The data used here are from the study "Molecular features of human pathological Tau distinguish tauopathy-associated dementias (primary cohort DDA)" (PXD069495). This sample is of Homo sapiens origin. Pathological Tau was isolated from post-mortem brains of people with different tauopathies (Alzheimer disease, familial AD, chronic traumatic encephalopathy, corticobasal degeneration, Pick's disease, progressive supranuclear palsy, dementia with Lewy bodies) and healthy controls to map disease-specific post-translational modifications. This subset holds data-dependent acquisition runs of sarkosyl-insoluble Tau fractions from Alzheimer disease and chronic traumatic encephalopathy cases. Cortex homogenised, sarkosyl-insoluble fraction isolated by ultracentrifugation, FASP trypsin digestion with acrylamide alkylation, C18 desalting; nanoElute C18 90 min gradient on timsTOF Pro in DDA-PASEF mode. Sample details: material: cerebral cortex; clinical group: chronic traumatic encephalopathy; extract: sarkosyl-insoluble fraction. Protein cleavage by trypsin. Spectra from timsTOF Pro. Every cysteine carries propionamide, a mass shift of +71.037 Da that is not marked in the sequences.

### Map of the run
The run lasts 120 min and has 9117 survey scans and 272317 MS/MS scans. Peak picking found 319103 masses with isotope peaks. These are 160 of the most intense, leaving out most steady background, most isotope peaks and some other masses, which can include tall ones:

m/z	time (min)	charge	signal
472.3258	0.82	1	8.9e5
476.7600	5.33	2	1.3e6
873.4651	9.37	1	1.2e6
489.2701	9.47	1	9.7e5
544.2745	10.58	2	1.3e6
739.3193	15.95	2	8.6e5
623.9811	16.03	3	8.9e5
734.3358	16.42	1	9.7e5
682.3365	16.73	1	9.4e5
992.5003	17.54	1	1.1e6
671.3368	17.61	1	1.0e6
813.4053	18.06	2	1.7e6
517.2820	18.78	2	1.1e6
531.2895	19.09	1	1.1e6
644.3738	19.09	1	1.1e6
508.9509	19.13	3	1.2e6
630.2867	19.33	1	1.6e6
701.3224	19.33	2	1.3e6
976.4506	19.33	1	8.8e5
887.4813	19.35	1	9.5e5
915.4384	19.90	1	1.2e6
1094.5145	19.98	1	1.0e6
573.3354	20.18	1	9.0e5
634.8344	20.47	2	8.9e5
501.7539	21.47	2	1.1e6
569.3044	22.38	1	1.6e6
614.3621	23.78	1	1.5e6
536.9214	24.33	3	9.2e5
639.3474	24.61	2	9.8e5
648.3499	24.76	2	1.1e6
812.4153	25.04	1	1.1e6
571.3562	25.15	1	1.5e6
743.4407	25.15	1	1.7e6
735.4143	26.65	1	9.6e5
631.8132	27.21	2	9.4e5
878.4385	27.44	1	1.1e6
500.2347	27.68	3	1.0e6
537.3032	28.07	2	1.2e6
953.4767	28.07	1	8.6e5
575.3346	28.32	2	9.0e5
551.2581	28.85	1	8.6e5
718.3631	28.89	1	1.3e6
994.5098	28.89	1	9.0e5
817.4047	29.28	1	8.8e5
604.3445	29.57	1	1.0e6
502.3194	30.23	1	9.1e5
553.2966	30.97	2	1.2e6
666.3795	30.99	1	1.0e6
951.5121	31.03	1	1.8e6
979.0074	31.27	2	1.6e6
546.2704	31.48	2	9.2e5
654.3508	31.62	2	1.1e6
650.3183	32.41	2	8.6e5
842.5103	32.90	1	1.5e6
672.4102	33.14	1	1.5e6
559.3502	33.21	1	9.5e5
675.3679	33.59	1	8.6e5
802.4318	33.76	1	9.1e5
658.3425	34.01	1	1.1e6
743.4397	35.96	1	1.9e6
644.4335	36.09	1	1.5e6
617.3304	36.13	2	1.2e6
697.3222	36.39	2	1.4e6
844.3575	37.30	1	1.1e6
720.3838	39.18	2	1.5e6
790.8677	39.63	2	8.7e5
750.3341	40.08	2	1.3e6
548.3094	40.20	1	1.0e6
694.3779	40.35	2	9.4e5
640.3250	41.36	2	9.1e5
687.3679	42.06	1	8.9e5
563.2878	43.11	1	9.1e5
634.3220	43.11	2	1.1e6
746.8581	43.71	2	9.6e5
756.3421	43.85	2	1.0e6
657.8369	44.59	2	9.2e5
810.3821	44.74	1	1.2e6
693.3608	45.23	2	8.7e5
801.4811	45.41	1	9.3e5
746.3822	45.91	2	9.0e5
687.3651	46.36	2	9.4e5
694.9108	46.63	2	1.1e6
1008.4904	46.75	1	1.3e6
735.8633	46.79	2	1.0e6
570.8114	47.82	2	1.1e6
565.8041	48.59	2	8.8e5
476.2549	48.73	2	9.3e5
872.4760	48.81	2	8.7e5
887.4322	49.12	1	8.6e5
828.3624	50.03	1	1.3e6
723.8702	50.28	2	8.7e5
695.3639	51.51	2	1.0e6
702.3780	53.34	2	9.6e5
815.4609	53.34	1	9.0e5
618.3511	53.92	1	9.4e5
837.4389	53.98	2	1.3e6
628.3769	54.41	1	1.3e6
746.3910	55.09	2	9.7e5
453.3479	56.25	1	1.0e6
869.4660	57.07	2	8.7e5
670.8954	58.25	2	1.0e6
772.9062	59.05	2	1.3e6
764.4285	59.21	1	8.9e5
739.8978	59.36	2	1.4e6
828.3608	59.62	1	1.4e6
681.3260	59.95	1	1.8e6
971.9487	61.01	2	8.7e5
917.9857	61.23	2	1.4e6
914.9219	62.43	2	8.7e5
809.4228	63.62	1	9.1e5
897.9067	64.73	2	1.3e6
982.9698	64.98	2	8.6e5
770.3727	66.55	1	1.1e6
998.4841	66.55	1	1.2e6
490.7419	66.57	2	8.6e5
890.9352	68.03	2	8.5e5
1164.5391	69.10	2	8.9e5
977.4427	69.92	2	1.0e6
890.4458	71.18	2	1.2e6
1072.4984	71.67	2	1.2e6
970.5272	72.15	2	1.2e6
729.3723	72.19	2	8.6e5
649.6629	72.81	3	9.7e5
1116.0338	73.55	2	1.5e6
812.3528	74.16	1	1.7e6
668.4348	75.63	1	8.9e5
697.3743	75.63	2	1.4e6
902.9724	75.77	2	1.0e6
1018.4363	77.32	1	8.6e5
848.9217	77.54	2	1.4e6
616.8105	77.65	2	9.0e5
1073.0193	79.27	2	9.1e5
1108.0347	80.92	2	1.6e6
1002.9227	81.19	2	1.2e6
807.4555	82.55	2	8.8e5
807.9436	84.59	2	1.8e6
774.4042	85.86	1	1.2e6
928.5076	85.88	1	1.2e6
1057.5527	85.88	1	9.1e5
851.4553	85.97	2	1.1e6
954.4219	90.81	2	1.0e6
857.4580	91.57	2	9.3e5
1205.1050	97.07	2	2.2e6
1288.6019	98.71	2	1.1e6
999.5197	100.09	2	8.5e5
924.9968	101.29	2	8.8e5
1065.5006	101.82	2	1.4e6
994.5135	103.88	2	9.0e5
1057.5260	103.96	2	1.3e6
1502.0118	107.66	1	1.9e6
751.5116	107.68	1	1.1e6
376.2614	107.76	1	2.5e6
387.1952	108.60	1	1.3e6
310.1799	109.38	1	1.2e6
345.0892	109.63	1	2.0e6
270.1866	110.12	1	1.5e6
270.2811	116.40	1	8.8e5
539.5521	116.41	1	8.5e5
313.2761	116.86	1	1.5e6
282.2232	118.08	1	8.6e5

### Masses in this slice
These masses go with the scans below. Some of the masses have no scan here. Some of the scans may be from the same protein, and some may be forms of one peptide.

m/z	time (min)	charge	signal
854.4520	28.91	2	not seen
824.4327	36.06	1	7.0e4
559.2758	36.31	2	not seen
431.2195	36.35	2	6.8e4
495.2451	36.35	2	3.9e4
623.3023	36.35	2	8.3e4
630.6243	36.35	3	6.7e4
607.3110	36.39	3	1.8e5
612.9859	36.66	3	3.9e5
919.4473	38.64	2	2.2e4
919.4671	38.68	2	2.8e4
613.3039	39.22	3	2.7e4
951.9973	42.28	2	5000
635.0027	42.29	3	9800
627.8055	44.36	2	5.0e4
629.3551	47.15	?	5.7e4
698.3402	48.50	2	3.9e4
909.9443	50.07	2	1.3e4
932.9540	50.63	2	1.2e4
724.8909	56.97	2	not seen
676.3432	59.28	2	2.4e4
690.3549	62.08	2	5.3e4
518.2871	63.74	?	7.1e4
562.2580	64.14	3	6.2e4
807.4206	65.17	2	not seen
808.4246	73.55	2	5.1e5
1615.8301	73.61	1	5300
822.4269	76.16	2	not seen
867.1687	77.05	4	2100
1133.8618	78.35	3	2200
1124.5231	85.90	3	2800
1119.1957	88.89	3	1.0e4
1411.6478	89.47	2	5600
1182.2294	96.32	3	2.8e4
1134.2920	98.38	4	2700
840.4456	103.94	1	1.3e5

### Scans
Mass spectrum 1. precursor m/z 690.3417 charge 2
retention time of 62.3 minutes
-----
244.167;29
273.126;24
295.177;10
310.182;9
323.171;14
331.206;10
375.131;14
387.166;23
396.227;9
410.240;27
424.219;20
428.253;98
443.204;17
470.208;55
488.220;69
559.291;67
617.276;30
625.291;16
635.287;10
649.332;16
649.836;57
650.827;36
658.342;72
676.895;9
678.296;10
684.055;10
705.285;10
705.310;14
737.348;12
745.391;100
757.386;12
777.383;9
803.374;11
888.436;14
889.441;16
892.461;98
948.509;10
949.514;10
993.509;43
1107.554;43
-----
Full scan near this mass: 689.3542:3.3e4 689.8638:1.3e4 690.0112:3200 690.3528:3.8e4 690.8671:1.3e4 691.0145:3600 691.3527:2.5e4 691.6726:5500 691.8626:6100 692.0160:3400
Explained peaks:
mz,ion
244.167,y2 +PK
428.253,y4 +PS
559.291,y5 +M
745.391,y7 +SV
892.461,y8 +F
993.509,y9 +T
1107.554,y10 +N
273.126,b2 +(fo)-IM
387.166,b3 +N
488.220,b4 +T
635.287,b5 +F
410.240,y4-H2O
470.208,b4-H2O
617.276,b5-H2O
705.285,b6-NH3
803.374,b7-H2O
Best match: (fo)-IMNTFSVMPSPK
Confidence in the match: high
Protein: Tubulin beta-2A chain (TUBB2A, Q13885) (or a close relative)

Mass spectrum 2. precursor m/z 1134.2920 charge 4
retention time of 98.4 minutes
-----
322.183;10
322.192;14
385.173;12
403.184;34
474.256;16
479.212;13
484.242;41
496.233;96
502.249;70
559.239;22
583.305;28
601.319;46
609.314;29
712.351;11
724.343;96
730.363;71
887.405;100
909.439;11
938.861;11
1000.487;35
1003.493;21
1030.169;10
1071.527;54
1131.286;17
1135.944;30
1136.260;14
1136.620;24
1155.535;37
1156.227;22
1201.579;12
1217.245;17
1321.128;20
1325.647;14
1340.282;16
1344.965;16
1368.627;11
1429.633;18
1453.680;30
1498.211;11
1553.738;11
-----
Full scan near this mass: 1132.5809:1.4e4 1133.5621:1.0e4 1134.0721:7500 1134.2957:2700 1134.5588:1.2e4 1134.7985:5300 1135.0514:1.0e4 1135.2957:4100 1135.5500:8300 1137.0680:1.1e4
Explained peaks:
mz,ion
322.183,y2 +FR
496.233,y3 +C
609.314,y4 +I
724.343,y5 +D
887.405,y6 +Y
1000.487,y7 +L
1071.527,y8 +A
1429.633,y11 +DNE
1344.965,y34^3
403.184,b4
502.249,b5 +V
601.319,b6 +V
730.363,b7 +E
1321.128,b24^2
479.212,y3-NH3
385.173,b4-H2O
484.242,b5-H2O
583.305,b6-H2O
712.351,b7-H2O
474.256,a5
Best match: VSDTVVEPYNATLSVHQLVENTDETYSIDNEALYDICFR
Confidence in the match: high
Protein: Tubulin beta-2A chain (TUBB2A, Q13885)

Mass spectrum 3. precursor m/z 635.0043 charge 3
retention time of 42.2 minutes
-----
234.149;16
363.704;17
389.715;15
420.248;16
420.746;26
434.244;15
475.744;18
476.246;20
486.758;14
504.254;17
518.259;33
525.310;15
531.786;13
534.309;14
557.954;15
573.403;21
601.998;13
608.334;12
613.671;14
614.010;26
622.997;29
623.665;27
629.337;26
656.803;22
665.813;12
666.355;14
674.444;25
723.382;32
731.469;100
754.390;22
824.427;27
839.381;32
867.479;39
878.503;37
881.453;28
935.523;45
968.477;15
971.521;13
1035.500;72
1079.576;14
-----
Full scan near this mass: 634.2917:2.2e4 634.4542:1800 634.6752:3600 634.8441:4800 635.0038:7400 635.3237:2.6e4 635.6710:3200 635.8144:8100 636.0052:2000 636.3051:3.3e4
Explained peaks:
mz,ion
234.149,y2 +SK
573.403,y5 +LLI
674.444,y6 +T
731.469,y7 +G
878.503,y8 +M(ox)
935.523,y9 +G
1079.576,y11 +GS
666.355,b7
723.382,b8 +G
824.427,b9 +T
881.453,b10 +G
968.477,b11 +S
665.813,b15^2
531.786,y11-NH3^2
534.309,b5-H2O
475.744,b11-H2O^2
504.254,b12-H2O^2
656.803,b15-H2O^2
613.671,prec-CH4SO^3
629.337,prec-NH3^3
476.246,b11-H2O^2+i
614.010,prec-CH4SO^3+i
Best match: LTHSLGGGTGSGM(ox)GTLLISK
Confidence in the match: low
Other contenders: LTHSLGGGTGSGM(ox)GTLLLSK, low
The I/L forms fit the peaks equally well.
Protein: Tubulin beta-2A chain (TUBB2A, Q13885) (or a close relative)

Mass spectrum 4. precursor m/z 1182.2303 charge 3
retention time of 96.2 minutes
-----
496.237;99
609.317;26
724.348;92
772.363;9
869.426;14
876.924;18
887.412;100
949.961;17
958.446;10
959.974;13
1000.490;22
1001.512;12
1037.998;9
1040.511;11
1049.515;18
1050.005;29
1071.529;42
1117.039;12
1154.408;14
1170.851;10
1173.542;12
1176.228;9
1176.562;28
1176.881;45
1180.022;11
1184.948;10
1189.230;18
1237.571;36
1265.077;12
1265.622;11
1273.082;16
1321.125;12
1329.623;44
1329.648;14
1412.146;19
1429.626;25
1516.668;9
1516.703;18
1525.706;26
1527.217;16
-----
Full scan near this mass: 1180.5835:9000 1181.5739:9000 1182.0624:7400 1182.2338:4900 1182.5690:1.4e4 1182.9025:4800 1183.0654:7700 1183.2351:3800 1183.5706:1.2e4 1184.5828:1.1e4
Relative to scan 2, this peptide measures about 989.47 Da lighter. The peaks in common include scan 2's y3, y4, y5, y6, y7, y8 and y11.
Explained peaks:
mz,ion
496.237,y3 +CFR
609.317,y4 +I
724.348,y5 +D
887.412,y6 +Y
1000.490,y7 +L
1071.529,y8 +A
1429.626,y11 +DNE
876.924,b16^2
958.446,b17^2 +Y
1237.571,b22^2
1273.082,b23^2 +A
1329.623,b24^2 +L
1525.706,y12-NH3
1049.515,b19-H2O^2
1050.005,b19-NH3^2
1321.125,b24-NH3^2
1516.703,b27-NH3^2
1176.228,prec-H2O^3
1176.562,prec-NH3^3
Best match: NATLSVHQLVENTDETYSIDNEALYDICFR
Confidence in the match: high
Protein: Tubulin beta-2A chain (TUBB2A, Q13885)

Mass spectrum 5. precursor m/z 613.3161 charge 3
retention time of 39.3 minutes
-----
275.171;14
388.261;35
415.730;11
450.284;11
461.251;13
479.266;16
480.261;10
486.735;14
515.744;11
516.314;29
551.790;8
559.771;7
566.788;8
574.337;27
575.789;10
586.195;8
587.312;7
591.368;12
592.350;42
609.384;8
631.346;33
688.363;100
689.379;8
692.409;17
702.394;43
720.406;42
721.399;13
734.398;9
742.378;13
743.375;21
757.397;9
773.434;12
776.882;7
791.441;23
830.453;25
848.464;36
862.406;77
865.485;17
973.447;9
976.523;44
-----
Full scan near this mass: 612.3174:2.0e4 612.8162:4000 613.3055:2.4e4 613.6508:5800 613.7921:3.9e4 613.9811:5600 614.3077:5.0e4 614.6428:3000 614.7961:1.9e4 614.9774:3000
Explained peaks:
mz,ion
275.171,y3 +GAK
388.261,y4 +I
516.314,y5 +Q
631.346,y6 +N(deam)
688.363,y7 +G
862.406,y8 +C
559.771,y11^2 +AGQ
479.266,b4
592.350,b5 +I
720.406,b6 +Q
791.441,b7 +A
848.464,b8 +G
976.523,b9 +Q
575.789,b10^2 +C
973.447,y9-NH3
515.744,y10-NH3^2
461.251,b4-H2O
574.337,b5-H2O
702.394,b6-H2O
773.434,b7-H2O
830.453,b8-H2O
415.730,b8-H2O^2
566.788,b10-H2O^2
692.409,a6
Best match: EIVHIQAGQCGN(deam)QIGAK
Confidence in the match: low
Other contenders: EIVHLQAGQCGN(deam)QIGAK, low
The I/L forms fit the peaks equally well.
Protein: Tubulin beta-2A chain (TUBB2A, Q13885) (or a close relative)

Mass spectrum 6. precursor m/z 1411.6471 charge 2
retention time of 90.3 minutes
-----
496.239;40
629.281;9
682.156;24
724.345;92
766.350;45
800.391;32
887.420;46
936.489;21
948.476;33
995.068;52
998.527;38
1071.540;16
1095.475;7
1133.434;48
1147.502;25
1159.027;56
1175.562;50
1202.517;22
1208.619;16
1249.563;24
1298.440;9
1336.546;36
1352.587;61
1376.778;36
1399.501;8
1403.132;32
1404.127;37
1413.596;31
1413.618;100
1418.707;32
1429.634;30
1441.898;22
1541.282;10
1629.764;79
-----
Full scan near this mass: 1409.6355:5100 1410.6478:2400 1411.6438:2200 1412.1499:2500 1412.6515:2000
Compared with scan 4, this peptide measures about 722.39 Da lighter. Shared peaks include scan 4's y3, y5, y6, y8 and y11.
Explained peaks:
mz,ion
496.239,y3 +CFR
724.345,y5 +DI
887.420,y6 +Y
1071.540,y8 +AL
1429.634,y11 +DNE
1629.764,y13 +SI
800.391,b7
1403.132,prec-NH3^2
Best match: QLVENTDETYSIDNEALYDICFR
Confidence in the match: high
Protein: Tubulin beta-2A chain (TUBB2A, Q13885)

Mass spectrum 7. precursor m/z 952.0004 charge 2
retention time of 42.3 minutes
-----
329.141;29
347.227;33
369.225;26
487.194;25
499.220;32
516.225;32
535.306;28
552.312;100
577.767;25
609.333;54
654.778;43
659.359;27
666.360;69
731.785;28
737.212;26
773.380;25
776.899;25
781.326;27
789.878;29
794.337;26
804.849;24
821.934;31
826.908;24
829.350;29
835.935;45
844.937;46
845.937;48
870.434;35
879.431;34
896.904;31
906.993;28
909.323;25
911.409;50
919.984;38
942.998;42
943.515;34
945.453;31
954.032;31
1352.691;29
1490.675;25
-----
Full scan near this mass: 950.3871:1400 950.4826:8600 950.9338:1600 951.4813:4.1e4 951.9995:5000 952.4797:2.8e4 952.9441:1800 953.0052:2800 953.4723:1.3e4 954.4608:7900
Explained peaks:
mz,ion
347.227,y3 +ISK
844.937,y18^2
552.312,b5
609.333,b6 +G
666.360,b7 +G
835.935,y18-H2O^2
577.767,b13-H2O^2
942.998,prec-H2O^2
Best match: LTHSLGGGTGSGM(ox)GTLLISK
Confidence in the match: very low
Other contenders: LTHSLGGGTGSGM(ox)GTLLLSK, very low
The I/L forms fit the peaks equally well.
Protein: Tubulin beta-2A chain (TUBB2A, Q13885) (or a close relative), if the peptide is right

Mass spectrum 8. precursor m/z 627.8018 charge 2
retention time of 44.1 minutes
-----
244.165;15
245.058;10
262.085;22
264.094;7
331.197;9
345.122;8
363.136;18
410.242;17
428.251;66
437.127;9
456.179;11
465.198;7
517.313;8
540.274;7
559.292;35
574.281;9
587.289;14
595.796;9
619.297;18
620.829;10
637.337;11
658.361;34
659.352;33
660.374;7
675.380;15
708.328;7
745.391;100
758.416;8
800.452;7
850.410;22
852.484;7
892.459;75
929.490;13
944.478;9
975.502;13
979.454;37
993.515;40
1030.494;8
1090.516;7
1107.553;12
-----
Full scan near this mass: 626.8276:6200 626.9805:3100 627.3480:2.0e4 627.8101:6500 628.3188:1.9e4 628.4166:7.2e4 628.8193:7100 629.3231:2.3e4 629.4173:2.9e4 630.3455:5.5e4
Relative to scan 1, the neutral mass is about 125.08 Da lighter. Recurring here: that scan's y2, y4, y5, y7, y8, y9 and y10. Moved by the same mass: that scan's b3 to 262.085 (b2 here), b4 to 363.136 (b3 here).
Explained peaks:
mz,ion
244.165,y2 +PK
331.197,y3 +S
428.251,y4 +P
559.292,y5 +M
658.361,y6 +V
745.391,y7 +S
892.459,y8 +F
993.515,y9 +T
1107.553,y10 +N
262.085,b2 +M(ox)N
363.136,b3 +T
410.242,y4-H2O
975.502,y9-H2O
1090.516,y10-NH3
245.058,b2-NH3
345.122,b3-H2O
595.796,prec-CH4SO^2
Best match: M(ox)NTFSVMPSPK
Confidence in the match: very high
Protein: Tubulin beta-2A chain (TUBB2A, Q13885) (or a close relative)

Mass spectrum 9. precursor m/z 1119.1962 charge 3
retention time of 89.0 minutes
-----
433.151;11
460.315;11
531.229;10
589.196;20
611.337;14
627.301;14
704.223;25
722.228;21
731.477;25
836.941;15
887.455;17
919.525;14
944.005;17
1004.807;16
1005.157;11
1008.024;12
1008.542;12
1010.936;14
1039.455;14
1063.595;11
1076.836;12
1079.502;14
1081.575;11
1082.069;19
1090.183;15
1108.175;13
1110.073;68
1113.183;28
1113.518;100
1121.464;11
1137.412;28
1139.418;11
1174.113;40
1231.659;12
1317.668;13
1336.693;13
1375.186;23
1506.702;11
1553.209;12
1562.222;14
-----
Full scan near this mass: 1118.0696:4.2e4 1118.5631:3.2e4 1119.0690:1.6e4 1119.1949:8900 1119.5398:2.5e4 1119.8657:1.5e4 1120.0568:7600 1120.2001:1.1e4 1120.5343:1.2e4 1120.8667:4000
Explained peaks:
mz,ion
460.315,y4
731.477,y7 +GTL
919.525,y9 +GM
1063.595,y11 +GS
611.337,y13^2 +GT
836.941,y18^2
887.455,y19^2 +T
944.005,y20^2 +L
1008.024,y21^2 +Q
1081.575,y22^2 +F
1110.073,y23^2 +G
1174.113,y24^2 +Q
1317.668,y26^2 +CL
1375.186,y27^2 +D
433.151,b4
722.228,b6 +CD
1137.412,b9 +CLQ
1010.936,b17^2
1039.455,b18^2 +G
589.196,b5-H2O
704.223,b6-H2O
1553.209,b30-NH3^2
1113.183,prec-H2O^3
1113.518,prec-NH3^3
1082.069,y22^2+i
Best match: ESESCDCLQGFQLTHSLGGGTGSGMGTLLISK
Confidence in the match: very high
Protein: Tubulin beta-2A chain (TUBB2A, Q13885) (or a close relative)

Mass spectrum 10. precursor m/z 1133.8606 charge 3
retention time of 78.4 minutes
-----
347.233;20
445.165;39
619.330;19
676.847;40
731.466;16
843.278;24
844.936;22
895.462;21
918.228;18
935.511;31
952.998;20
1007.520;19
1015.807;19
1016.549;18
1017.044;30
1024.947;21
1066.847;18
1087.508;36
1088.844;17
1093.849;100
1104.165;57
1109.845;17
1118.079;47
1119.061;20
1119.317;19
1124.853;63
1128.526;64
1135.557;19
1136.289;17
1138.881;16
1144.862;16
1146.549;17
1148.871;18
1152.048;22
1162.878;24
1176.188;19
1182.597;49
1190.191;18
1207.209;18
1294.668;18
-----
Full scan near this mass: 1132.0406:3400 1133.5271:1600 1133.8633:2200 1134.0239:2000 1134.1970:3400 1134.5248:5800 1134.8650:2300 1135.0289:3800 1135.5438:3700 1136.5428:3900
Explained peaks:
mz,ion
347.233,y3 +ISK
731.466,y7
935.511,y9 +GM(ox)
619.330,y13^2
1294.668,y14 +G
844.936,y18^2
895.462,y19^2 +T
1118.079,y23^2
1024.947,b17^2
1007.520,y21-NH3^2
Best match: (fo)-ESESCDCLQGFQLTHSLGGGTGSGM(ox)GTLLISK
Confidence in the match: very low
Other contenders: ES(fo)ESCDCLQGFQLTHSLGGGTGSGM(ox)GTLLISK, very low; ESES(fo)CDCLQGFQLTHSLGGGTGSGM(ox)GTLLISK, very low
Positional isomers that this scan does not fully resolve.
Protein: Tubulin beta-2A chain (TUBB2A, Q13885) (or a close relative), if the peptide is right

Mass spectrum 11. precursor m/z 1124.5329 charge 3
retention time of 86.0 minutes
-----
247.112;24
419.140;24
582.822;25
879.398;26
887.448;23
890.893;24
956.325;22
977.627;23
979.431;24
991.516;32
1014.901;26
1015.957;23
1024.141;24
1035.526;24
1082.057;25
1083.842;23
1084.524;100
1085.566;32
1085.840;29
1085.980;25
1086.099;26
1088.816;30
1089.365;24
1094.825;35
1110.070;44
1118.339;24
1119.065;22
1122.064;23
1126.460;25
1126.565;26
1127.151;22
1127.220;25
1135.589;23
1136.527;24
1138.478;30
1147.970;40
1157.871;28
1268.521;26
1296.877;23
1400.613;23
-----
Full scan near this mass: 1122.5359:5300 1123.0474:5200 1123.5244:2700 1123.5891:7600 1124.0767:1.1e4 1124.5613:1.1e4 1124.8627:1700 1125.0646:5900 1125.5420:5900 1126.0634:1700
Explained peaks: nothing assigned
Best match: no reliable match

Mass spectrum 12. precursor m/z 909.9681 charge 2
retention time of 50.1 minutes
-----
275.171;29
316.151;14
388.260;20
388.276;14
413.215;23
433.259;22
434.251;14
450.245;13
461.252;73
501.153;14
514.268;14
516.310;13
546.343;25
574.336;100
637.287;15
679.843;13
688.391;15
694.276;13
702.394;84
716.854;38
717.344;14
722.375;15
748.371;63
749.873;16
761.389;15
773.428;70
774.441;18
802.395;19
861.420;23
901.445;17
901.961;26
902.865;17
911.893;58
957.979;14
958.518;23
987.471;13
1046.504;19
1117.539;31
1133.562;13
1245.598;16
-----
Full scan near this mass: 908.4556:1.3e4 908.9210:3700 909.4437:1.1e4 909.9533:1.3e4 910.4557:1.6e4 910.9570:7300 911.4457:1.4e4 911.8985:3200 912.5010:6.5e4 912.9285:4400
Explained peaks:
mz,ion
275.171,y3 +GAK
388.260,y4 +I
516.310,y5 +Q
861.420,y8 +CGN
1046.504,y10 +GQ
1117.539,y11 +A
1245.598,y12 +Q
679.843,y13^2 +I
748.371,y14^2 +H
461.252,b4
574.336,b5 +I
702.394,b6 +Q
773.428,b7 +A
958.518,b9 +GQ
546.343,a5
901.445,prec-NH3^2
413.215,internal-GNQI
450.245,internal-HIQA
Best match: (pyro)-EIVHIQAGQCGNQIGAK
Confidence in the match: very low
Other contenders: (pyro)-EIVHLQAGQCGNQIGAK, very low
The I/L forms fit the peaks equally well.
Protein: Tubulin beta-2A chain (TUBB2A, Q13885) (or a close relative), if the peptide is right

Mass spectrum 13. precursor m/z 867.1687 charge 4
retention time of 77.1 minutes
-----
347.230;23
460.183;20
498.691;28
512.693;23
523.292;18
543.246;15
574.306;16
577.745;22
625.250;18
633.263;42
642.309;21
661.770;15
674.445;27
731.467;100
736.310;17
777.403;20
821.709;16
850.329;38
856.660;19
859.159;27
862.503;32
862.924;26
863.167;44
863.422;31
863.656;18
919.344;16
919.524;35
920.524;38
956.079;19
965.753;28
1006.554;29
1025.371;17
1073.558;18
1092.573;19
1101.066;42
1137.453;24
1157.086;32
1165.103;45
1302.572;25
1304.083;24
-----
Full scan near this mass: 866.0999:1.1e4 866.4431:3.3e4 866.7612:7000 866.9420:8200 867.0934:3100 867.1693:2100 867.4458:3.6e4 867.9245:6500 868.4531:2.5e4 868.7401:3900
Explained peaks:
mz,ion
347.230,y3 +ISK
674.445,y6 +TLL
731.467,y7 +G
862.503,y8 +M
919.524,y9 +G
1006.554,y10 +S
1101.066,y23^2
1165.103,y24^2 +Q
850.329,b7
512.693,b8^2 +C
1137.453,b9 +L
633.263,b10^2 +Q
661.770,b11^2 +G
1302.572,b25^2
523.292,y11-H2O^2
574.306,y12-NH3^2
1092.573,y23-NH3^2
543.246,b5-H2O
862.924,prec-NH3^4
863.167,prec-NH3^4+i
863.422,prec-NH3^4+2i
920.524,y9+i
Best match: KESESCDCLQGFQLT(-h2o)HSLGGGTGSGMGTLLISK
Confidence in the match: very low
Other contenders: KESESCDCLQGFQLTHSLGGGT(-h2o)GSGMGTLLISK, very low; KESESCDCLQGFQLTHS(-h2o)LGGGTGSGMGTLLISK, very low
Positional isomers that this scan does not fully resolve.
Protein: Tubulin beta-2A chain (TUBB2A, Q13885) (or a close relative), if the peptide is right

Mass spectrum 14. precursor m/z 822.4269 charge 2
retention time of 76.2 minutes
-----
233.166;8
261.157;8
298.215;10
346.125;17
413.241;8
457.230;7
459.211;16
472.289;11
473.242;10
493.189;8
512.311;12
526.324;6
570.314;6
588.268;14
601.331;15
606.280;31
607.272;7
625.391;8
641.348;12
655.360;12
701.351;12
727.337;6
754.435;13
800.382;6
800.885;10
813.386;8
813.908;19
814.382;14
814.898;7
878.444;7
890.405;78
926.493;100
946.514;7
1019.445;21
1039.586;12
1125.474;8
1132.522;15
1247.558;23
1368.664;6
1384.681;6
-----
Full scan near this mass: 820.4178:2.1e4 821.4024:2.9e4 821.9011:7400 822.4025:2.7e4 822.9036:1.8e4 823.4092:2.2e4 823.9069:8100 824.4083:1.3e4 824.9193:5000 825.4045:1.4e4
Explained peaks:
mz,ion
890.405,y8
1019.445,y9 +E
1132.522,y10 +L
1247.558,y11 +D
298.215,b3 +AIL
512.311,b5 +VD
625.391,b6 +L
754.435,b7 +E
813.908,prec-NH3^2
457.230,internal-VDLE
Best match: AILVDLEPGTMDS(fo)VR
Confidence in the match: very low
Other contenders: AILVDLEPGT(fo)MDSVR, very low
Positional isomers that this scan does not fully resolve.
Protein: Tubulin beta-2A chain (TUBB2A, Q13885) (or a close relative), if the peptide is right

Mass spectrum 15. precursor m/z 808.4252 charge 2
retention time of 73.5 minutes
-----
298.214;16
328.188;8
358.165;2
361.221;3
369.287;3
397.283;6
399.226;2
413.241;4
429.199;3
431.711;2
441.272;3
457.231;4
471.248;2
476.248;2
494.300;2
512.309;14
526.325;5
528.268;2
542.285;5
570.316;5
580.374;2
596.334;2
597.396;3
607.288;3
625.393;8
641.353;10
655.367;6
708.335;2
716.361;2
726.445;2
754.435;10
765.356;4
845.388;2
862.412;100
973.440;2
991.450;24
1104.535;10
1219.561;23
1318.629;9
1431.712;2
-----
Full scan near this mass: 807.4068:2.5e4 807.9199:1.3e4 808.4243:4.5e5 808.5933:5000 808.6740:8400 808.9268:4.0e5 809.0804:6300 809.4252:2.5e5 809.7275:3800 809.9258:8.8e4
Explained peaks:
mz,ion
361.221,y3 +SVR
476.248,y4 +D
607.288,y5 +M
708.335,y6 +T
765.356,y7 +G
862.412,y8 +P
431.711,y8^2
991.450,y9 +E
1104.535,y10 +L
1219.561,y11 +D
1318.629,y12 +V
1431.712,y13 +L
716.361,y13^2
298.214,b3 +AIL
397.283,b4 +V
512.309,b5 +D
625.393,b6 +L
754.435,b7 +E
845.388,y8-NH3
973.440,y9-H2O
494.300,b5-H2O
369.287,a4
597.396,a6
726.445,a7
328.188,internal-LVD
441.272,internal-ILVD
457.231,internal-VDLE
Best match: AILVDLEPGTMDSVR
Confidence in the match: very high
Protein: Tubulin beta-2A chain (TUBB2A, Q13885) (or a close relative)

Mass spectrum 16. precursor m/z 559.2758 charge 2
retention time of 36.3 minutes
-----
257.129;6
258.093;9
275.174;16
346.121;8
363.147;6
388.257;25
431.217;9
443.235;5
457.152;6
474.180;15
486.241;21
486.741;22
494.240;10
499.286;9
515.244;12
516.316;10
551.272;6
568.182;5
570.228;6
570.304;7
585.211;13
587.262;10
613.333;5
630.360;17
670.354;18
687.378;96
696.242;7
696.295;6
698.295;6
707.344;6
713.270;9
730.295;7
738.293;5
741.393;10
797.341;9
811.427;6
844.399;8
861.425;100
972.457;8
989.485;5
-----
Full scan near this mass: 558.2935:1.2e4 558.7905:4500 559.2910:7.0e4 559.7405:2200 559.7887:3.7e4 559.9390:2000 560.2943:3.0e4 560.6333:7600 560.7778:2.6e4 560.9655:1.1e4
Explained peaks:
mz,ion
275.174,y3 +GAK
388.257,y4 +I
516.316,y5 +Q
630.360,y6 +N
687.378,y7 +G
861.425,y8 +C
431.217,y8^2
989.485,y9 +Q
257.129,b3 +AGQ
730.295,b7
499.286,y5-NH3
613.333,y6-NH3
670.354,y7-NH3
844.399,y8-NH3
972.457,y9-NH3
486.741,y9-NH3^2
515.244,y10-NH3^2
585.211,b6-NH3
713.270,b7-NH3
346.121,internal-CGN
474.180,internal-QCGN
Best match: AGQCGNQIGAK
Confidence in the match: very high
Protein: Tubulin beta-2A chain (TUBB2A, Q13885) (or a close relative)

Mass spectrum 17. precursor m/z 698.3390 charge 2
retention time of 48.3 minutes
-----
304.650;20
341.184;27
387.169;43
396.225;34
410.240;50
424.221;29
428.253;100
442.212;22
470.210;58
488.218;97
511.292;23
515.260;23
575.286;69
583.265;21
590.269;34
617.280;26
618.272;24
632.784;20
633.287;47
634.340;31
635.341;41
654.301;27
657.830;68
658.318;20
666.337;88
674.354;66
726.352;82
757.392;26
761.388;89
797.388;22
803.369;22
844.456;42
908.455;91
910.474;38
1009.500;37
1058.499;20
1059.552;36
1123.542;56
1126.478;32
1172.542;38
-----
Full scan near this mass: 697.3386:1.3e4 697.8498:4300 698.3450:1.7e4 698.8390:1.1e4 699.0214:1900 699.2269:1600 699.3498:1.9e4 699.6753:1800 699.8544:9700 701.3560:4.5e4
Against scan 1, this peptide measures about 15.99 Da heavier. Recurring here: scan 1's b3, b4 and y4. Moved by the same mass: that scan's y5 to 575.286, y7 to 761.388, y8 to 908.455, y9 to 1009.500, y10 to 1123.542.
Explained peaks:
mz,ion
428.253,y4
575.286,y5 +M(ox)
674.354,y6 +V
761.388,y7 +S
908.455,y8 +F
1009.500,y9 +T
1123.542,y10 +N
387.169,b3 +(fo)-IMN
488.218,b4 +T
410.240,y4-H2O
511.292,y5-CH4SO
844.456,y8-CH4SO
1059.552,y10-CH4SO
470.210,b4-H2O
617.280,b5-H2O
803.369,b7-H2O
666.337,prec-CH4SO^2
Best match: (fo)-IMNTFSVM(ox)PSPK
Confidence in the match: high
Protein: Tubulin beta-2A chain (TUBB2A, Q13885) (or a close relative)

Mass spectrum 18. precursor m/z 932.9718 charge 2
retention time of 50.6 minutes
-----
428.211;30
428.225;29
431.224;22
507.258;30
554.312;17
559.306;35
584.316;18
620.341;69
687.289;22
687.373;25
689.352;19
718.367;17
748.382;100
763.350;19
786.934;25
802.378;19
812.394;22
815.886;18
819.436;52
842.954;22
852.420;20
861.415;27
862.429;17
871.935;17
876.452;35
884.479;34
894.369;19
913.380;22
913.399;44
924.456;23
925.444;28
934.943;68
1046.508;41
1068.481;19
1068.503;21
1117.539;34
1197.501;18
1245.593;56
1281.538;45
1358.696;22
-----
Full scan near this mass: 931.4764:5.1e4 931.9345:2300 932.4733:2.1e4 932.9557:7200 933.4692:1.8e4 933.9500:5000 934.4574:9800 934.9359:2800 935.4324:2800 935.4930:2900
Explained peaks:
mz,ion
687.373,y7
861.415,y8 +C
431.224,y8^2
1046.508,y10 +GQ
1117.539,y11 +A
1245.593,y12 +Q
1358.696,y13 +I
748.382,y14^2 +H
507.258,b4
620.341,b5 +I
819.436,b7 +QA
876.452,b8 +G
815.886,b15-NH3^2
924.456,prec-NH3^2
Best match: (fo)-EIVHIQAGQCGNQIGAK
Confidence in the match: low
Other contenders: (fo)-EIVHLQAGQCGNQIGAK, low
The I/L forms fit the peaks equally well.
Protein: Tubulin beta-2A chain (TUBB2A, Q13885) (or a close relative), if the peptide is right

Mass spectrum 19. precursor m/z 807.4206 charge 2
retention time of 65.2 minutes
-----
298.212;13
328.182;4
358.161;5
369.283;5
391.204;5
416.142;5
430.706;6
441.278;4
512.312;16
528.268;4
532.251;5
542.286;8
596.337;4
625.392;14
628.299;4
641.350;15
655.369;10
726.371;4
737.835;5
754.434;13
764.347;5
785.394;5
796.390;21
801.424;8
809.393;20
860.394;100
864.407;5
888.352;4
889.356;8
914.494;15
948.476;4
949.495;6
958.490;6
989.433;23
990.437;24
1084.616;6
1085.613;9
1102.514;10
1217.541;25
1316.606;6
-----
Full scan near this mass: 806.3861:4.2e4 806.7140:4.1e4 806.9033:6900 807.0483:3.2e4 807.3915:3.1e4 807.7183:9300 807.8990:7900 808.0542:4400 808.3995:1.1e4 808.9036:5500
Explained peaks:
mz,ion
860.394,y8
430.706,y8^2
989.433,y9 +E
1102.514,y10 +L
1217.541,y11 +D
1316.606,y12 +V
298.212,b3 +AIL
512.312,b5 +VD
625.392,b6 +L
754.434,b7 +E
358.161,internal-DLE
990.437,y9+i
Best match: AILVDLEP(ox)GT(-h2o)MDSVR
Confidence in the match: very low
Other contenders: AILVDLEPGT(-h2o)M(ox)DSVR, very low; AILVDLEPGTM(ox)DS(-h2o)VR, very low; AILVDLEPGTM(ox)D(-h2o)SVR, very low
Positional isomers that this scan does not fully resolve.
Protein: Tubulin beta-2A chain (TUBB2A, Q13885) (or a close relative), if the peptide is right

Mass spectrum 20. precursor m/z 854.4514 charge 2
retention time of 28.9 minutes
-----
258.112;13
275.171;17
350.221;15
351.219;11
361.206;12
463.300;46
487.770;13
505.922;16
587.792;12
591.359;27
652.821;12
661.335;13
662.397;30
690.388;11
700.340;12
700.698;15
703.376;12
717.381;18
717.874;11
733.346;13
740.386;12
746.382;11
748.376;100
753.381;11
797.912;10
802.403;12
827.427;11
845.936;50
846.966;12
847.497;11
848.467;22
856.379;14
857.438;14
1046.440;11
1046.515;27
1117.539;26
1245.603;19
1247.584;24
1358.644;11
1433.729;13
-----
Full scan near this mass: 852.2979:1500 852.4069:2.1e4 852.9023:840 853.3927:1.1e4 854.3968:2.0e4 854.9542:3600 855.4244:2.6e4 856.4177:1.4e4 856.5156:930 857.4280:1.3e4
Explained peaks:
mz,ion
275.171,y3 +GAK
1046.515,y10
1117.539,y11 +A
1245.603,y12 +Q
748.376,y14^2 +HI
797.912,y15^2 +V
350.221,b3 +IVH
463.300,b4 +I
591.359,b5 +Q
662.397,b6 +A
1433.729,b13
717.381,b13^2
587.792,b11-H2O^2
845.936,prec-NH3^2
Best match: IVHIQAGQCGNQIGAK
Confidence in the match: low
Other contenders: IVHLQAGQCGNQIGAK, low
The I/L forms fit the peaks equally well.
Protein: Tubulin beta-2A chain (TUBB2A, Q13885) (or a close relative)

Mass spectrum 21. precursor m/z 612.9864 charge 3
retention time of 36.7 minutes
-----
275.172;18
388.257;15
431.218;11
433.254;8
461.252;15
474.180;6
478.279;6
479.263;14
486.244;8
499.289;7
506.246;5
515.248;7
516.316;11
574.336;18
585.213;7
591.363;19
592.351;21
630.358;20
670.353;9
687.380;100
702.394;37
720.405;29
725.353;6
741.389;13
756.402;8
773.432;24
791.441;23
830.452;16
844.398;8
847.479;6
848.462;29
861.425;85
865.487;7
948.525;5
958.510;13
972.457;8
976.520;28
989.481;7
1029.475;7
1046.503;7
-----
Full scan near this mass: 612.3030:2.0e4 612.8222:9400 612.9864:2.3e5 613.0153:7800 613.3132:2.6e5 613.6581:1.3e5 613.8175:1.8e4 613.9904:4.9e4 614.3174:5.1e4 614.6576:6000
Explained peaks:
mz,ion
275.172,y3 +GAK
388.257,y4 +I
516.316,y5 +Q
630.358,y6 +N
687.380,y7 +G
861.425,y8 +C
431.218,y8^2
989.481,y9 +Q
1046.503,y10 +G
479.263,b4
592.351,b5 +I
720.405,b6 +Q
791.441,b7 +A
848.462,b8 +G
976.520,b9 +Q
725.353,b13^2
499.289,y5-NH3
670.353,y7-NH3
844.398,y8-NH3
972.457,y9-NH3
1029.475,y10-NH3
515.248,y10-NH3^2
461.252,b4-H2O
574.336,b5-H2O
702.394,b6-H2O
773.432,b7-H2O
830.452,b8-H2O
958.510,b9-H2O
948.525,a9
474.180,internal-QCGN
478.279,internal-VHIQ
Best match: EIVHIQAGQCGNQIGAK
Confidence in the match: low
Other contenders: EIVHLQAGQCGNQIGAK, low
The I/L forms fit the peaks equally well.
Protein: Tubulin beta-2A chain (TUBB2A, Q13885) (or a close relative)

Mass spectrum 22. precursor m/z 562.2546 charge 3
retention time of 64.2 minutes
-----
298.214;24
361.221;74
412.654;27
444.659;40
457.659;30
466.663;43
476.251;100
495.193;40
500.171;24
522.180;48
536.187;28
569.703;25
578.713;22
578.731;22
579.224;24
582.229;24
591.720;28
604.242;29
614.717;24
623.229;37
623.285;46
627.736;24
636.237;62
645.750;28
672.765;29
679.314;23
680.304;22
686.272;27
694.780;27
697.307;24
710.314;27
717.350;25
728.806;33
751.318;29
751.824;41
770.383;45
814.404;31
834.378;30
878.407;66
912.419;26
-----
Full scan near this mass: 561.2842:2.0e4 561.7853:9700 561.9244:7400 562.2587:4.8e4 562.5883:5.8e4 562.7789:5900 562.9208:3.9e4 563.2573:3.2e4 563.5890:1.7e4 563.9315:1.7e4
Explained peaks:
mz,ion
361.221,y3 +SVR
476.251,y4 +D
623.285,y5 +M(ox)
878.407,y8 +PGT
298.214,b3 +AIL
814.404,y8-CH4SO
Best match: AILVDLEPGTM(ox)DSVR, carrying an iron(III) ion in place of three protons (+52.911 Da) at an undetermined site
Confidence in the match: low
Protein: Tubulin beta-2A chain (TUBB2A, Q13885) (or a close relative), if the peptide is right

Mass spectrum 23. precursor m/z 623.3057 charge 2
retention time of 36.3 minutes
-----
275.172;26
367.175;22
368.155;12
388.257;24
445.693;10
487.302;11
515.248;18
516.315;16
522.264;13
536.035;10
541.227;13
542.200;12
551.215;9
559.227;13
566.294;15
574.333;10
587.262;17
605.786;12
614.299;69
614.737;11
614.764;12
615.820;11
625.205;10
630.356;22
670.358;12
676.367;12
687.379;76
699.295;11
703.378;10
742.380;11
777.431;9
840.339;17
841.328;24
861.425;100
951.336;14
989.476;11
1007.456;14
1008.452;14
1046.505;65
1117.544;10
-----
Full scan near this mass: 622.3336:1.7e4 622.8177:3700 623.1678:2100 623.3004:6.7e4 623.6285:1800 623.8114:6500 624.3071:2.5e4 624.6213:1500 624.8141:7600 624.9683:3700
Relative to scan 16, this peptide measures about 128.06 Da heavier. Recurring here: that scan's y3, y4, y5, y6, y7, y8 and y9.
Explained peaks:
mz,ion
275.172,y3 +GAK
388.257,y4 +I
516.315,y5 +Q
630.356,y6 +N
687.379,y7 +G
861.425,y8 +C
989.476,y9 +Q
1046.505,y10 +G
1117.544,y11 +A
559.227,b5
670.358,y7-NH3
515.248,y10-NH3^2
367.175,b4-H2O
368.155,b4-NH3
542.200,b5-NH3
840.339,b8-H2O
841.328,b8-NH3
614.299,prec-H2O^2
Best match: QAGQCGNQIGAK
Confidence in the match: very high
Protein: Tubulin beta-2A chain (TUBB2A, Q13885) (or a close relative)

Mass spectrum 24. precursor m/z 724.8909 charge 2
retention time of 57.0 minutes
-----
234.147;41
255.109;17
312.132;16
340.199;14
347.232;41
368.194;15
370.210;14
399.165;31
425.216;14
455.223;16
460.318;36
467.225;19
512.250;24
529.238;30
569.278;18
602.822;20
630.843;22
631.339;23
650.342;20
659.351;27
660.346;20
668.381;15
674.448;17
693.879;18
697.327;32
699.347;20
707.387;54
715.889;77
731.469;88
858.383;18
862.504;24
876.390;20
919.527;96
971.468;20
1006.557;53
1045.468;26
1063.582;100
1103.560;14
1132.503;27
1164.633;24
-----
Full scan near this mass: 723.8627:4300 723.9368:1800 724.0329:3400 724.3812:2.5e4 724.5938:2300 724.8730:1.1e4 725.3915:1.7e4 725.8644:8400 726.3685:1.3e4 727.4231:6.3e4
Explained peaks:
mz,ion
234.147,y2 +SK
347.232,y3 +I
460.318,y4 +L
674.448,y6 +TL
731.469,y7 +G
862.504,y8 +M
919.527,y9 +G
1006.557,y10 +S
1063.582,y11 +G
1164.633,y12 +T
876.390,b11
602.822,y13-NH3^2
630.843,y14-H2O^2
659.351,y15-H2O^2
368.194,b5-H2O
425.216,b6-H2O
512.250,b7-H2O
569.278,b8-H2O
858.383,b11-H2O
971.468,b12-H2O
715.889,prec-H2O^2
631.339,y14-H2O^2+i
Best match: LGGGTGSGMGTLLISK
Confidence in the match: low
Other contenders: LGGGTGSGMGTLLLSK, low
The I/L forms fit the peaks equally well.
Protein: Tubulin beta-2A chain (TUBB2A, Q13885) (or a close relative)

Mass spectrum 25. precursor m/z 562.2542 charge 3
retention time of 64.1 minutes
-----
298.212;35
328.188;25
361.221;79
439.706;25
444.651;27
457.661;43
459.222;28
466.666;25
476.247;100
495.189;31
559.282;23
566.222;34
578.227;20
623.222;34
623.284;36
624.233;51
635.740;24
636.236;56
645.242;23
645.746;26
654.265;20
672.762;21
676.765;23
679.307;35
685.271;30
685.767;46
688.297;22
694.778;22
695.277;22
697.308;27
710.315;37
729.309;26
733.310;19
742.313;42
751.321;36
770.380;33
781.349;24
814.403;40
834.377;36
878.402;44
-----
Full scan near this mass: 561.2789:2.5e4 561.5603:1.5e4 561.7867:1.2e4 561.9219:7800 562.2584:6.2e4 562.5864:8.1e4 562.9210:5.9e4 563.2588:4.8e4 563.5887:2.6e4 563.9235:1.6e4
Explained peaks:
mz,ion
361.221,y3 +SVR
476.247,y4 +D
623.284,y5 +M(ox)
781.349,y7 +GT
878.402,y8 +P
439.706,y8^2
298.212,b3 +AIL
459.222,y4-NH3
559.282,y5-CH4SO
814.403,y8-CH4SO
578.227,y10-H2O^2
635.740,y11-H2O^2
636.236,y11-NH3^2
685.271,y12-H2O^2
685.767,y12-NH3^2
742.313,y13-NH3^2
328.188,internal-LVD
Best match: AILVDLEPGTM(ox)DSVR, carrying an iron(III) ion in place of three protons (+52.911 Da) at an undetermined site
Confidence in the match: low
Protein: Tubulin beta-2A chain (TUBB2A, Q13885) (or a close relative), if the peptide is right

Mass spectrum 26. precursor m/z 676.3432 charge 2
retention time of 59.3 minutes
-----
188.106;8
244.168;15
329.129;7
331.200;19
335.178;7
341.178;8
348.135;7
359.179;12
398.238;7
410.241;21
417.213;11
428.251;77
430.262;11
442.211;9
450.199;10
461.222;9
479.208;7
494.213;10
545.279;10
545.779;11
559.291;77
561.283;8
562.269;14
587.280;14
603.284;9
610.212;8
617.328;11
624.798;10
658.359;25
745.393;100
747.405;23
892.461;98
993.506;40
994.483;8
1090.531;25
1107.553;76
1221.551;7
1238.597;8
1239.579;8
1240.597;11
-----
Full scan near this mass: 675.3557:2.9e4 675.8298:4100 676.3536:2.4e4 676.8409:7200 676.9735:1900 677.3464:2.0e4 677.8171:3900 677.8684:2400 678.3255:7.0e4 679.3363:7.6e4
Against scan 1, the neutral mass is about 28.00 Da lighter. Recurring here: that scan's y2, y4, y5, y7, y8, y9 and y10. Moved by the same mass: scan 1's b3 to 359.179.
Explained peaks:
mz,ion
244.168,y2 +PK
331.200,y3 +S
428.251,y4 +P
559.291,y5 +M
658.359,y6 +V
745.393,y7 +S
892.461,y8 +F
993.506,y9 +T
1107.553,y10 +N
1238.597,y11 +M
359.179,b3 +IMN
410.241,y4-H2O
1090.531,y10-NH3
545.279,y10-H2O^2
1221.551,y11-NH3
442.211,b4-H2O
450.199,internal-NTFS
545.779,y10-H2O^2+i
Best match: IMNTFSVMPSPK
Confidence in the match: very high
Protein: Tubulin beta-2A chain (TUBB2A, Q13885) (or a close relative)

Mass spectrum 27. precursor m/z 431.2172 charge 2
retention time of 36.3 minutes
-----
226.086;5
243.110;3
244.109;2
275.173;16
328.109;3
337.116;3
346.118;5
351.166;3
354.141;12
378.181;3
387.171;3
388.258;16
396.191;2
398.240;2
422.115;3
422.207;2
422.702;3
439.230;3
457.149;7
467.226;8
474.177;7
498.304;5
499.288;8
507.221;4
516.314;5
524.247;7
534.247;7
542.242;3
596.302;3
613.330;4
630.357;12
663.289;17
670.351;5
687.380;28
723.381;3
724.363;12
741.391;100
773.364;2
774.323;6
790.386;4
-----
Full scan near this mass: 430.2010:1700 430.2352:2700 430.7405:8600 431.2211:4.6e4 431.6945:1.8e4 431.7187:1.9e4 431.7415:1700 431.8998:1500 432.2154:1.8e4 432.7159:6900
Compared with scan 16, this peptide measures about 256.12 Da lighter. Recurring here: that scan's y3, y4, y5, y6 and y7. Moved by the same mass: that scan's b7 to 474.177 (b4 here).
Explained peaks:
mz,ion
275.173,y3 +GAK
388.258,y4 +I
516.314,y5 +Q
630.357,y6 +N
687.380,y7 +G
346.118,b3 +CGN
474.177,b4 +Q
499.288,y5-NH3
613.330,y6-NH3
670.351,y7-NH3
328.109,b3-H2O
457.149,b4-NH3
422.207,prec-H2O^2
422.702,prec-NH3^2
Best match: CGNQIGAK
Confidence in the match: very high
Protein: Tubulin beta-2A chain (TUBB2A, Q13885) (or a close relative)

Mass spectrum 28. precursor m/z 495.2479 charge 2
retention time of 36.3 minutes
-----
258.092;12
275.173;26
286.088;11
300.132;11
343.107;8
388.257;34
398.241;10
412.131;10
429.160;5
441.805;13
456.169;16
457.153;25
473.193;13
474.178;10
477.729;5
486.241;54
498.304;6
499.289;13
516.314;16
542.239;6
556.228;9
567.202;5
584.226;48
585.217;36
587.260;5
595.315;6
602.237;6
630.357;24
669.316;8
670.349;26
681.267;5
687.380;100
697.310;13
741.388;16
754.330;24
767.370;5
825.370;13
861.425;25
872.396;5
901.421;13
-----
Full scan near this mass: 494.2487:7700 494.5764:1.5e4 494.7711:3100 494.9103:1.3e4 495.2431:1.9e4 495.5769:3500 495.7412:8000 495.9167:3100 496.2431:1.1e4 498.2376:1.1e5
Relative to scan 16, this peptide measures about 128.06 Da lighter. Shared peaks include scan 16's y3, y4, y5, y6, y7 and y8. Moved by the same mass: that scan's b7 to 602.237 (b5 here).
Explained peaks:
mz,ion
275.173,y3 +GAK
388.257,y4 +I
516.314,y5 +Q
630.357,y6 +N
687.380,y7 +G
861.425,y8 +C
474.178,b4
602.237,b5 +Q
499.289,y5-NH3
670.349,y7-NH3
286.088,b2-NH3
343.107,b3-NH3
456.169,b4-H2O
457.153,b4-NH3
584.226,b5-H2O
585.217,b5-NH3
697.310,b6-H2O
754.330,b7-H2O
825.370,b8-H2O
486.241,prec-H2O^2
300.132,internal-GNQ
Best match: QCGNQIGAK
Confidence in the match: very high
Protein: Tubulin beta-2A chain (TUBB2A, Q13885) (or a close relative)

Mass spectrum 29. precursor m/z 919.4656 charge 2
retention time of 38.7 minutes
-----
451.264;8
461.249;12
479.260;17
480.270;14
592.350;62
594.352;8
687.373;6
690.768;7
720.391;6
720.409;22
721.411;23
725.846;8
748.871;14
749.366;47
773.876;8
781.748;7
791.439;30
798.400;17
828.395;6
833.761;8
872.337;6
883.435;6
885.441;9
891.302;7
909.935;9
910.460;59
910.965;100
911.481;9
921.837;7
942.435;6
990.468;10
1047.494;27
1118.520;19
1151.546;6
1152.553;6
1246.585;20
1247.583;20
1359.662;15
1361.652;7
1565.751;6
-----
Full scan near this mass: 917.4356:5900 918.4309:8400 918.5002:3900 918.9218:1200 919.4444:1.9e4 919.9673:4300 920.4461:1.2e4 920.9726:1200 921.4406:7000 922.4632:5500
Explained peaks:
mz,ion
687.373,y7
990.468,y9 +Q(deam)C
1047.494,y10 +G
1118.520,y11 +A
1246.585,y12 +Q
1359.662,y13 +I
748.871,y14^2 +H
798.400,y15^2 +V
479.260,b4
592.350,b5 +I
720.409,b6 +Q
791.439,b7 +A
1151.546,b10 +GQ(deam)C
725.846,b13^2 +GNQ
461.249,b4-H2O
773.876,b14-NH3^2
451.264,a4
910.460,prec-H2O^2
910.965,prec-NH3^2
1152.553,b10+i
1247.583,y12+i
Best match: EIVHIQAGQ(deam)CGNQIGAK
Confidence in the match: low
Other contenders: EIVHLQAGQ(deam)CGNQIGAK, low
The I/L forms fit the peaks equally well.
Protein: Tubulin beta-2A chain (TUBB2A, Q13885) (or a close relative)

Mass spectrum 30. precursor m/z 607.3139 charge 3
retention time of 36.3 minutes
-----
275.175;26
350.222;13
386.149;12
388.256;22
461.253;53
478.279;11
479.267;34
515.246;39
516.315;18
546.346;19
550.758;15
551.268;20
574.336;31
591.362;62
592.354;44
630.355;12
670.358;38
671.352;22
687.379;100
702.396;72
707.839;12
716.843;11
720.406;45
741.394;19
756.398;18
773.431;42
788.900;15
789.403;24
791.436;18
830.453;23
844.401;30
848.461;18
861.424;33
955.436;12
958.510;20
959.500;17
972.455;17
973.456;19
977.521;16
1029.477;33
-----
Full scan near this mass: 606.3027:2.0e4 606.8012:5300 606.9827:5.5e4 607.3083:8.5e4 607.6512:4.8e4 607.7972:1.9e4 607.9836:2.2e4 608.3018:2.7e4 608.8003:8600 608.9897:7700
Explained peaks:
mz,ion
275.175,y3 +GAK
388.256,y4 +I
516.315,y5 +Q
630.355,y6 +N
687.379,y7 +G
861.424,y8 +C
972.455,y9 +Q(-nh3)
1029.477,y10 +G
515.246,y10^2
550.758,y11^2 +A
789.403,y15^2
479.267,b4
592.354,b5 +I
720.406,b6 +Q
791.436,b7 +A
848.461,b8 +G
959.500,b9 +Q(-nh3)
716.843,b13^2
670.358,y7-NH3
844.401,y8-NH3
955.436,y9-NH3
461.253,b4-H2O
574.336,b5-H2O
702.396,b6-H2O
773.431,b7-H2O
830.453,b8-H2O
707.839,b13-H2O^2
478.279,internal-VHIQ
973.456,y9+i
Best match: EIVHIQAGQ(-nh3)CGNQIGAK
Confidence in the match: low
Other contenders: EIVHLQAGQ(-nh3)CGNQIGAK, low
The I/L forms fit the peaks equally well.
Protein: Tubulin beta-2A chain (TUBB2A, Q13885) (or a close relative)

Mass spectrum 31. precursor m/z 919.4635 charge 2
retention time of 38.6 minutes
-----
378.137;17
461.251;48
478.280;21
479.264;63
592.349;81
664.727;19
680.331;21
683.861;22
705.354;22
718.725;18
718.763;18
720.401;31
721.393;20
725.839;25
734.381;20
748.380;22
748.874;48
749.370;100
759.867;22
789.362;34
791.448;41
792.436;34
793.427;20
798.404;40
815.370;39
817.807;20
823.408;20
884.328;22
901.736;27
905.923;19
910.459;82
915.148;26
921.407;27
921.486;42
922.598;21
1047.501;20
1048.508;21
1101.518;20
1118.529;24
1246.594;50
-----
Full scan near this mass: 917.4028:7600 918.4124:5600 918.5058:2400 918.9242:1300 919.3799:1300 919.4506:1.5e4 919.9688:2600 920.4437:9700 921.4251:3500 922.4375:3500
Explained peaks:
mz,ion
1047.501,y10
1118.529,y11 +A
1246.594,y12 +Q
680.331,y13^2 +I
748.874,y14^2 +H
798.404,y15^2 +V
479.264,b4
592.349,b5 +I
720.401,b6 +Q
791.448,b7 +A
725.839,b13^2
1101.518,y11-NH3
461.251,b4-H2O
910.459,prec-H2O^2
478.280,internal-VHIQ
1048.508,y10+i
Best match: EIVHIQAGQCGN(deam)QIGAK
Confidence in the match: low
Other contenders: EIVHIQAGQCGNQ(deam)IGAK, very low; EIVHIQAGQ(deam)CGNQIGAK, very low
Positional isomers that this scan does not fully resolve.
Protein: Tubulin beta-2A chain (TUBB2A, Q13885) (or a close relative)

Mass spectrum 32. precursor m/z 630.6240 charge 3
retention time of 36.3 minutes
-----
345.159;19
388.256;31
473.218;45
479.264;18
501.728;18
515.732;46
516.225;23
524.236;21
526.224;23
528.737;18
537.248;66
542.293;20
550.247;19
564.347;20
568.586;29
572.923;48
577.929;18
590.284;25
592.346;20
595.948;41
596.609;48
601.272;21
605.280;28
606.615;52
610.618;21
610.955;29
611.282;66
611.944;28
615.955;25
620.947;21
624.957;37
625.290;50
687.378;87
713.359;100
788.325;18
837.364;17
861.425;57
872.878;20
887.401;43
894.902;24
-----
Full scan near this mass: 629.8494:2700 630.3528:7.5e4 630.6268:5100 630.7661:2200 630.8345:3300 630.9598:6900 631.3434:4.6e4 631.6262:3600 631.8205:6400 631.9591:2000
Explained peaks: nothing assigned
Best match: not identified

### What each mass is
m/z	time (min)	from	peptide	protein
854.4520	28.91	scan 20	IVHIQAGQCGNQIGAK (I or L uncertain)	TUBB2A (or a close relative)
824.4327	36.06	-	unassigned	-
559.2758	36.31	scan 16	AGQCGNQIGAK	TUBB2A (or a close relative)
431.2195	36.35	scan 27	CGNQIGAK	TUBB2A (or a close relative)
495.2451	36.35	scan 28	QCGNQIGAK	TUBB2A (or a close relative)
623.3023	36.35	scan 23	QAGQCGNQIGAK	TUBB2A (or a close relative)
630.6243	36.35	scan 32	unassigned	-
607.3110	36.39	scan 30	EIVHIQAGQ(-nh3)CGNQIGAK (I or L uncertain)	TUBB2A (or a close relative)
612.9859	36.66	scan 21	EIVHIQAGQCGNQIGAK (I or L uncertain)	TUBB2A (or a close relative)
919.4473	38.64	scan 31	EIVHIQAGQCGN(deam)QIGAK (site uncertain)	TUBB2A (or a close relative)
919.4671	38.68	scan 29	EIVHIQAGQ(deam)CGNQIGAK (I or L uncertain)	TUBB2A (or a close relative)
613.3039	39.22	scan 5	EIVHIQAGQCGN(deam)QIGAK (I or L uncertain)	TUBB2A (or a close relative)
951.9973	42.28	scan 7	LTHSLGGGTGSGM(ox)GTLLISK (only a guess)	TUBB2A (or a close relative), if the peptide is right
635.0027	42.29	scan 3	LTHSLGGGTGSGM(ox)GTLLISK (I or L uncertain)	TUBB2A (or a close relative)
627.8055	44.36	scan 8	M(ox)NTFSVMPSPK	TUBB2A (or a close relative)
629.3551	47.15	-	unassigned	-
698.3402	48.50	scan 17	(fo)-IMNTFSVM(ox)PSPK	TUBB2A (or a close relative)
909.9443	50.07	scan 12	(pyro)-EIVHIQAGQCGNQIGAK (only a guess)	TUBB2A (or a close relative), if the peptide is right
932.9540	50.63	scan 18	(fo)-EIVHIQAGQCGNQIGAK (only a guess)	TUBB2A (or a close relative), if the peptide is right
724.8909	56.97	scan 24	LGGGTGSGMGTLLISK (I or L uncertain)	TUBB2A (or a close relative)
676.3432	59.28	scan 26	IMNTFSVMPSPK	TUBB2A (or a close relative)
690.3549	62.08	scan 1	(fo)-IMNTFSVMPSPK	TUBB2A (or a close relative)
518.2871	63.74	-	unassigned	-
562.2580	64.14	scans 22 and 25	AILVDLEPGTM(ox)DSVR + an iron(III) ion in place of three protons (+52.911 Da) (site open) (only a guess)	TUBB2A (or a close relative), if the peptide is right
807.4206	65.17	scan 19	AILVDLEP(ox)GT(-h2o)MDSVR (only a guess)	TUBB2A (or a close relative), if the peptide is right
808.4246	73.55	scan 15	AILVDLEPGTMDSVR	TUBB2A (or a close relative)
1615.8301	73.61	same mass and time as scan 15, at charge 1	AILVDLEPGTMDSVR	TUBB2A (or a close relative)
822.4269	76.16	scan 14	AILVDLEPGTMDS(fo)VR (only a guess)	TUBB2A (or a close relative), if the peptide is right
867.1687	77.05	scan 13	KESESCDCLQGFQLT(-h2o)HSLGGGTGSGMGTLLISK (only a guess)	TUBB2A (or a close relative), if the peptide is right
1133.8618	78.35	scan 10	(fo)-ESESCDCLQGFQLTHSLGGGTGSGM(ox)GTLLISK (only a guess)	TUBB2A (or a close relative), if the peptide is right
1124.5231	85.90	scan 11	unassigned	-
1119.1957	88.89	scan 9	ESESCDCLQGFQLTHSLGGGTGSGMGTLLISK	TUBB2A (or a close relative)
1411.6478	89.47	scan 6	QLVENTDETYSIDNEALYDICFR	TUBB2A
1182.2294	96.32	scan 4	NATLSVHQLVENTDETYSIDNEALYDICFR	TUBB2A
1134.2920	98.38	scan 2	VSDTVVEPYNATLSVHQLVENTDETYSIDNEALYDICFR	TUBB2A
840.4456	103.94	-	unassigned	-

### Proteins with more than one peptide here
- Scans 1, 2, 3, 4, 5, 6, 8, 9, 15, 16, 17, 20, 21, 23, 24, 26, 27, 28, 29, 30 and 31: 15 peptides of Tubulin beta-2A chain (TUBB2A, Q13885). These scans cover residues 3-19, 63-77, 123-154 and 163-213 of its 445 residues. 12 of the peptides could also come from a close relative. Scans 7, 10, 12, 13, 14, 18, 19, 22 and 25 may belong here too.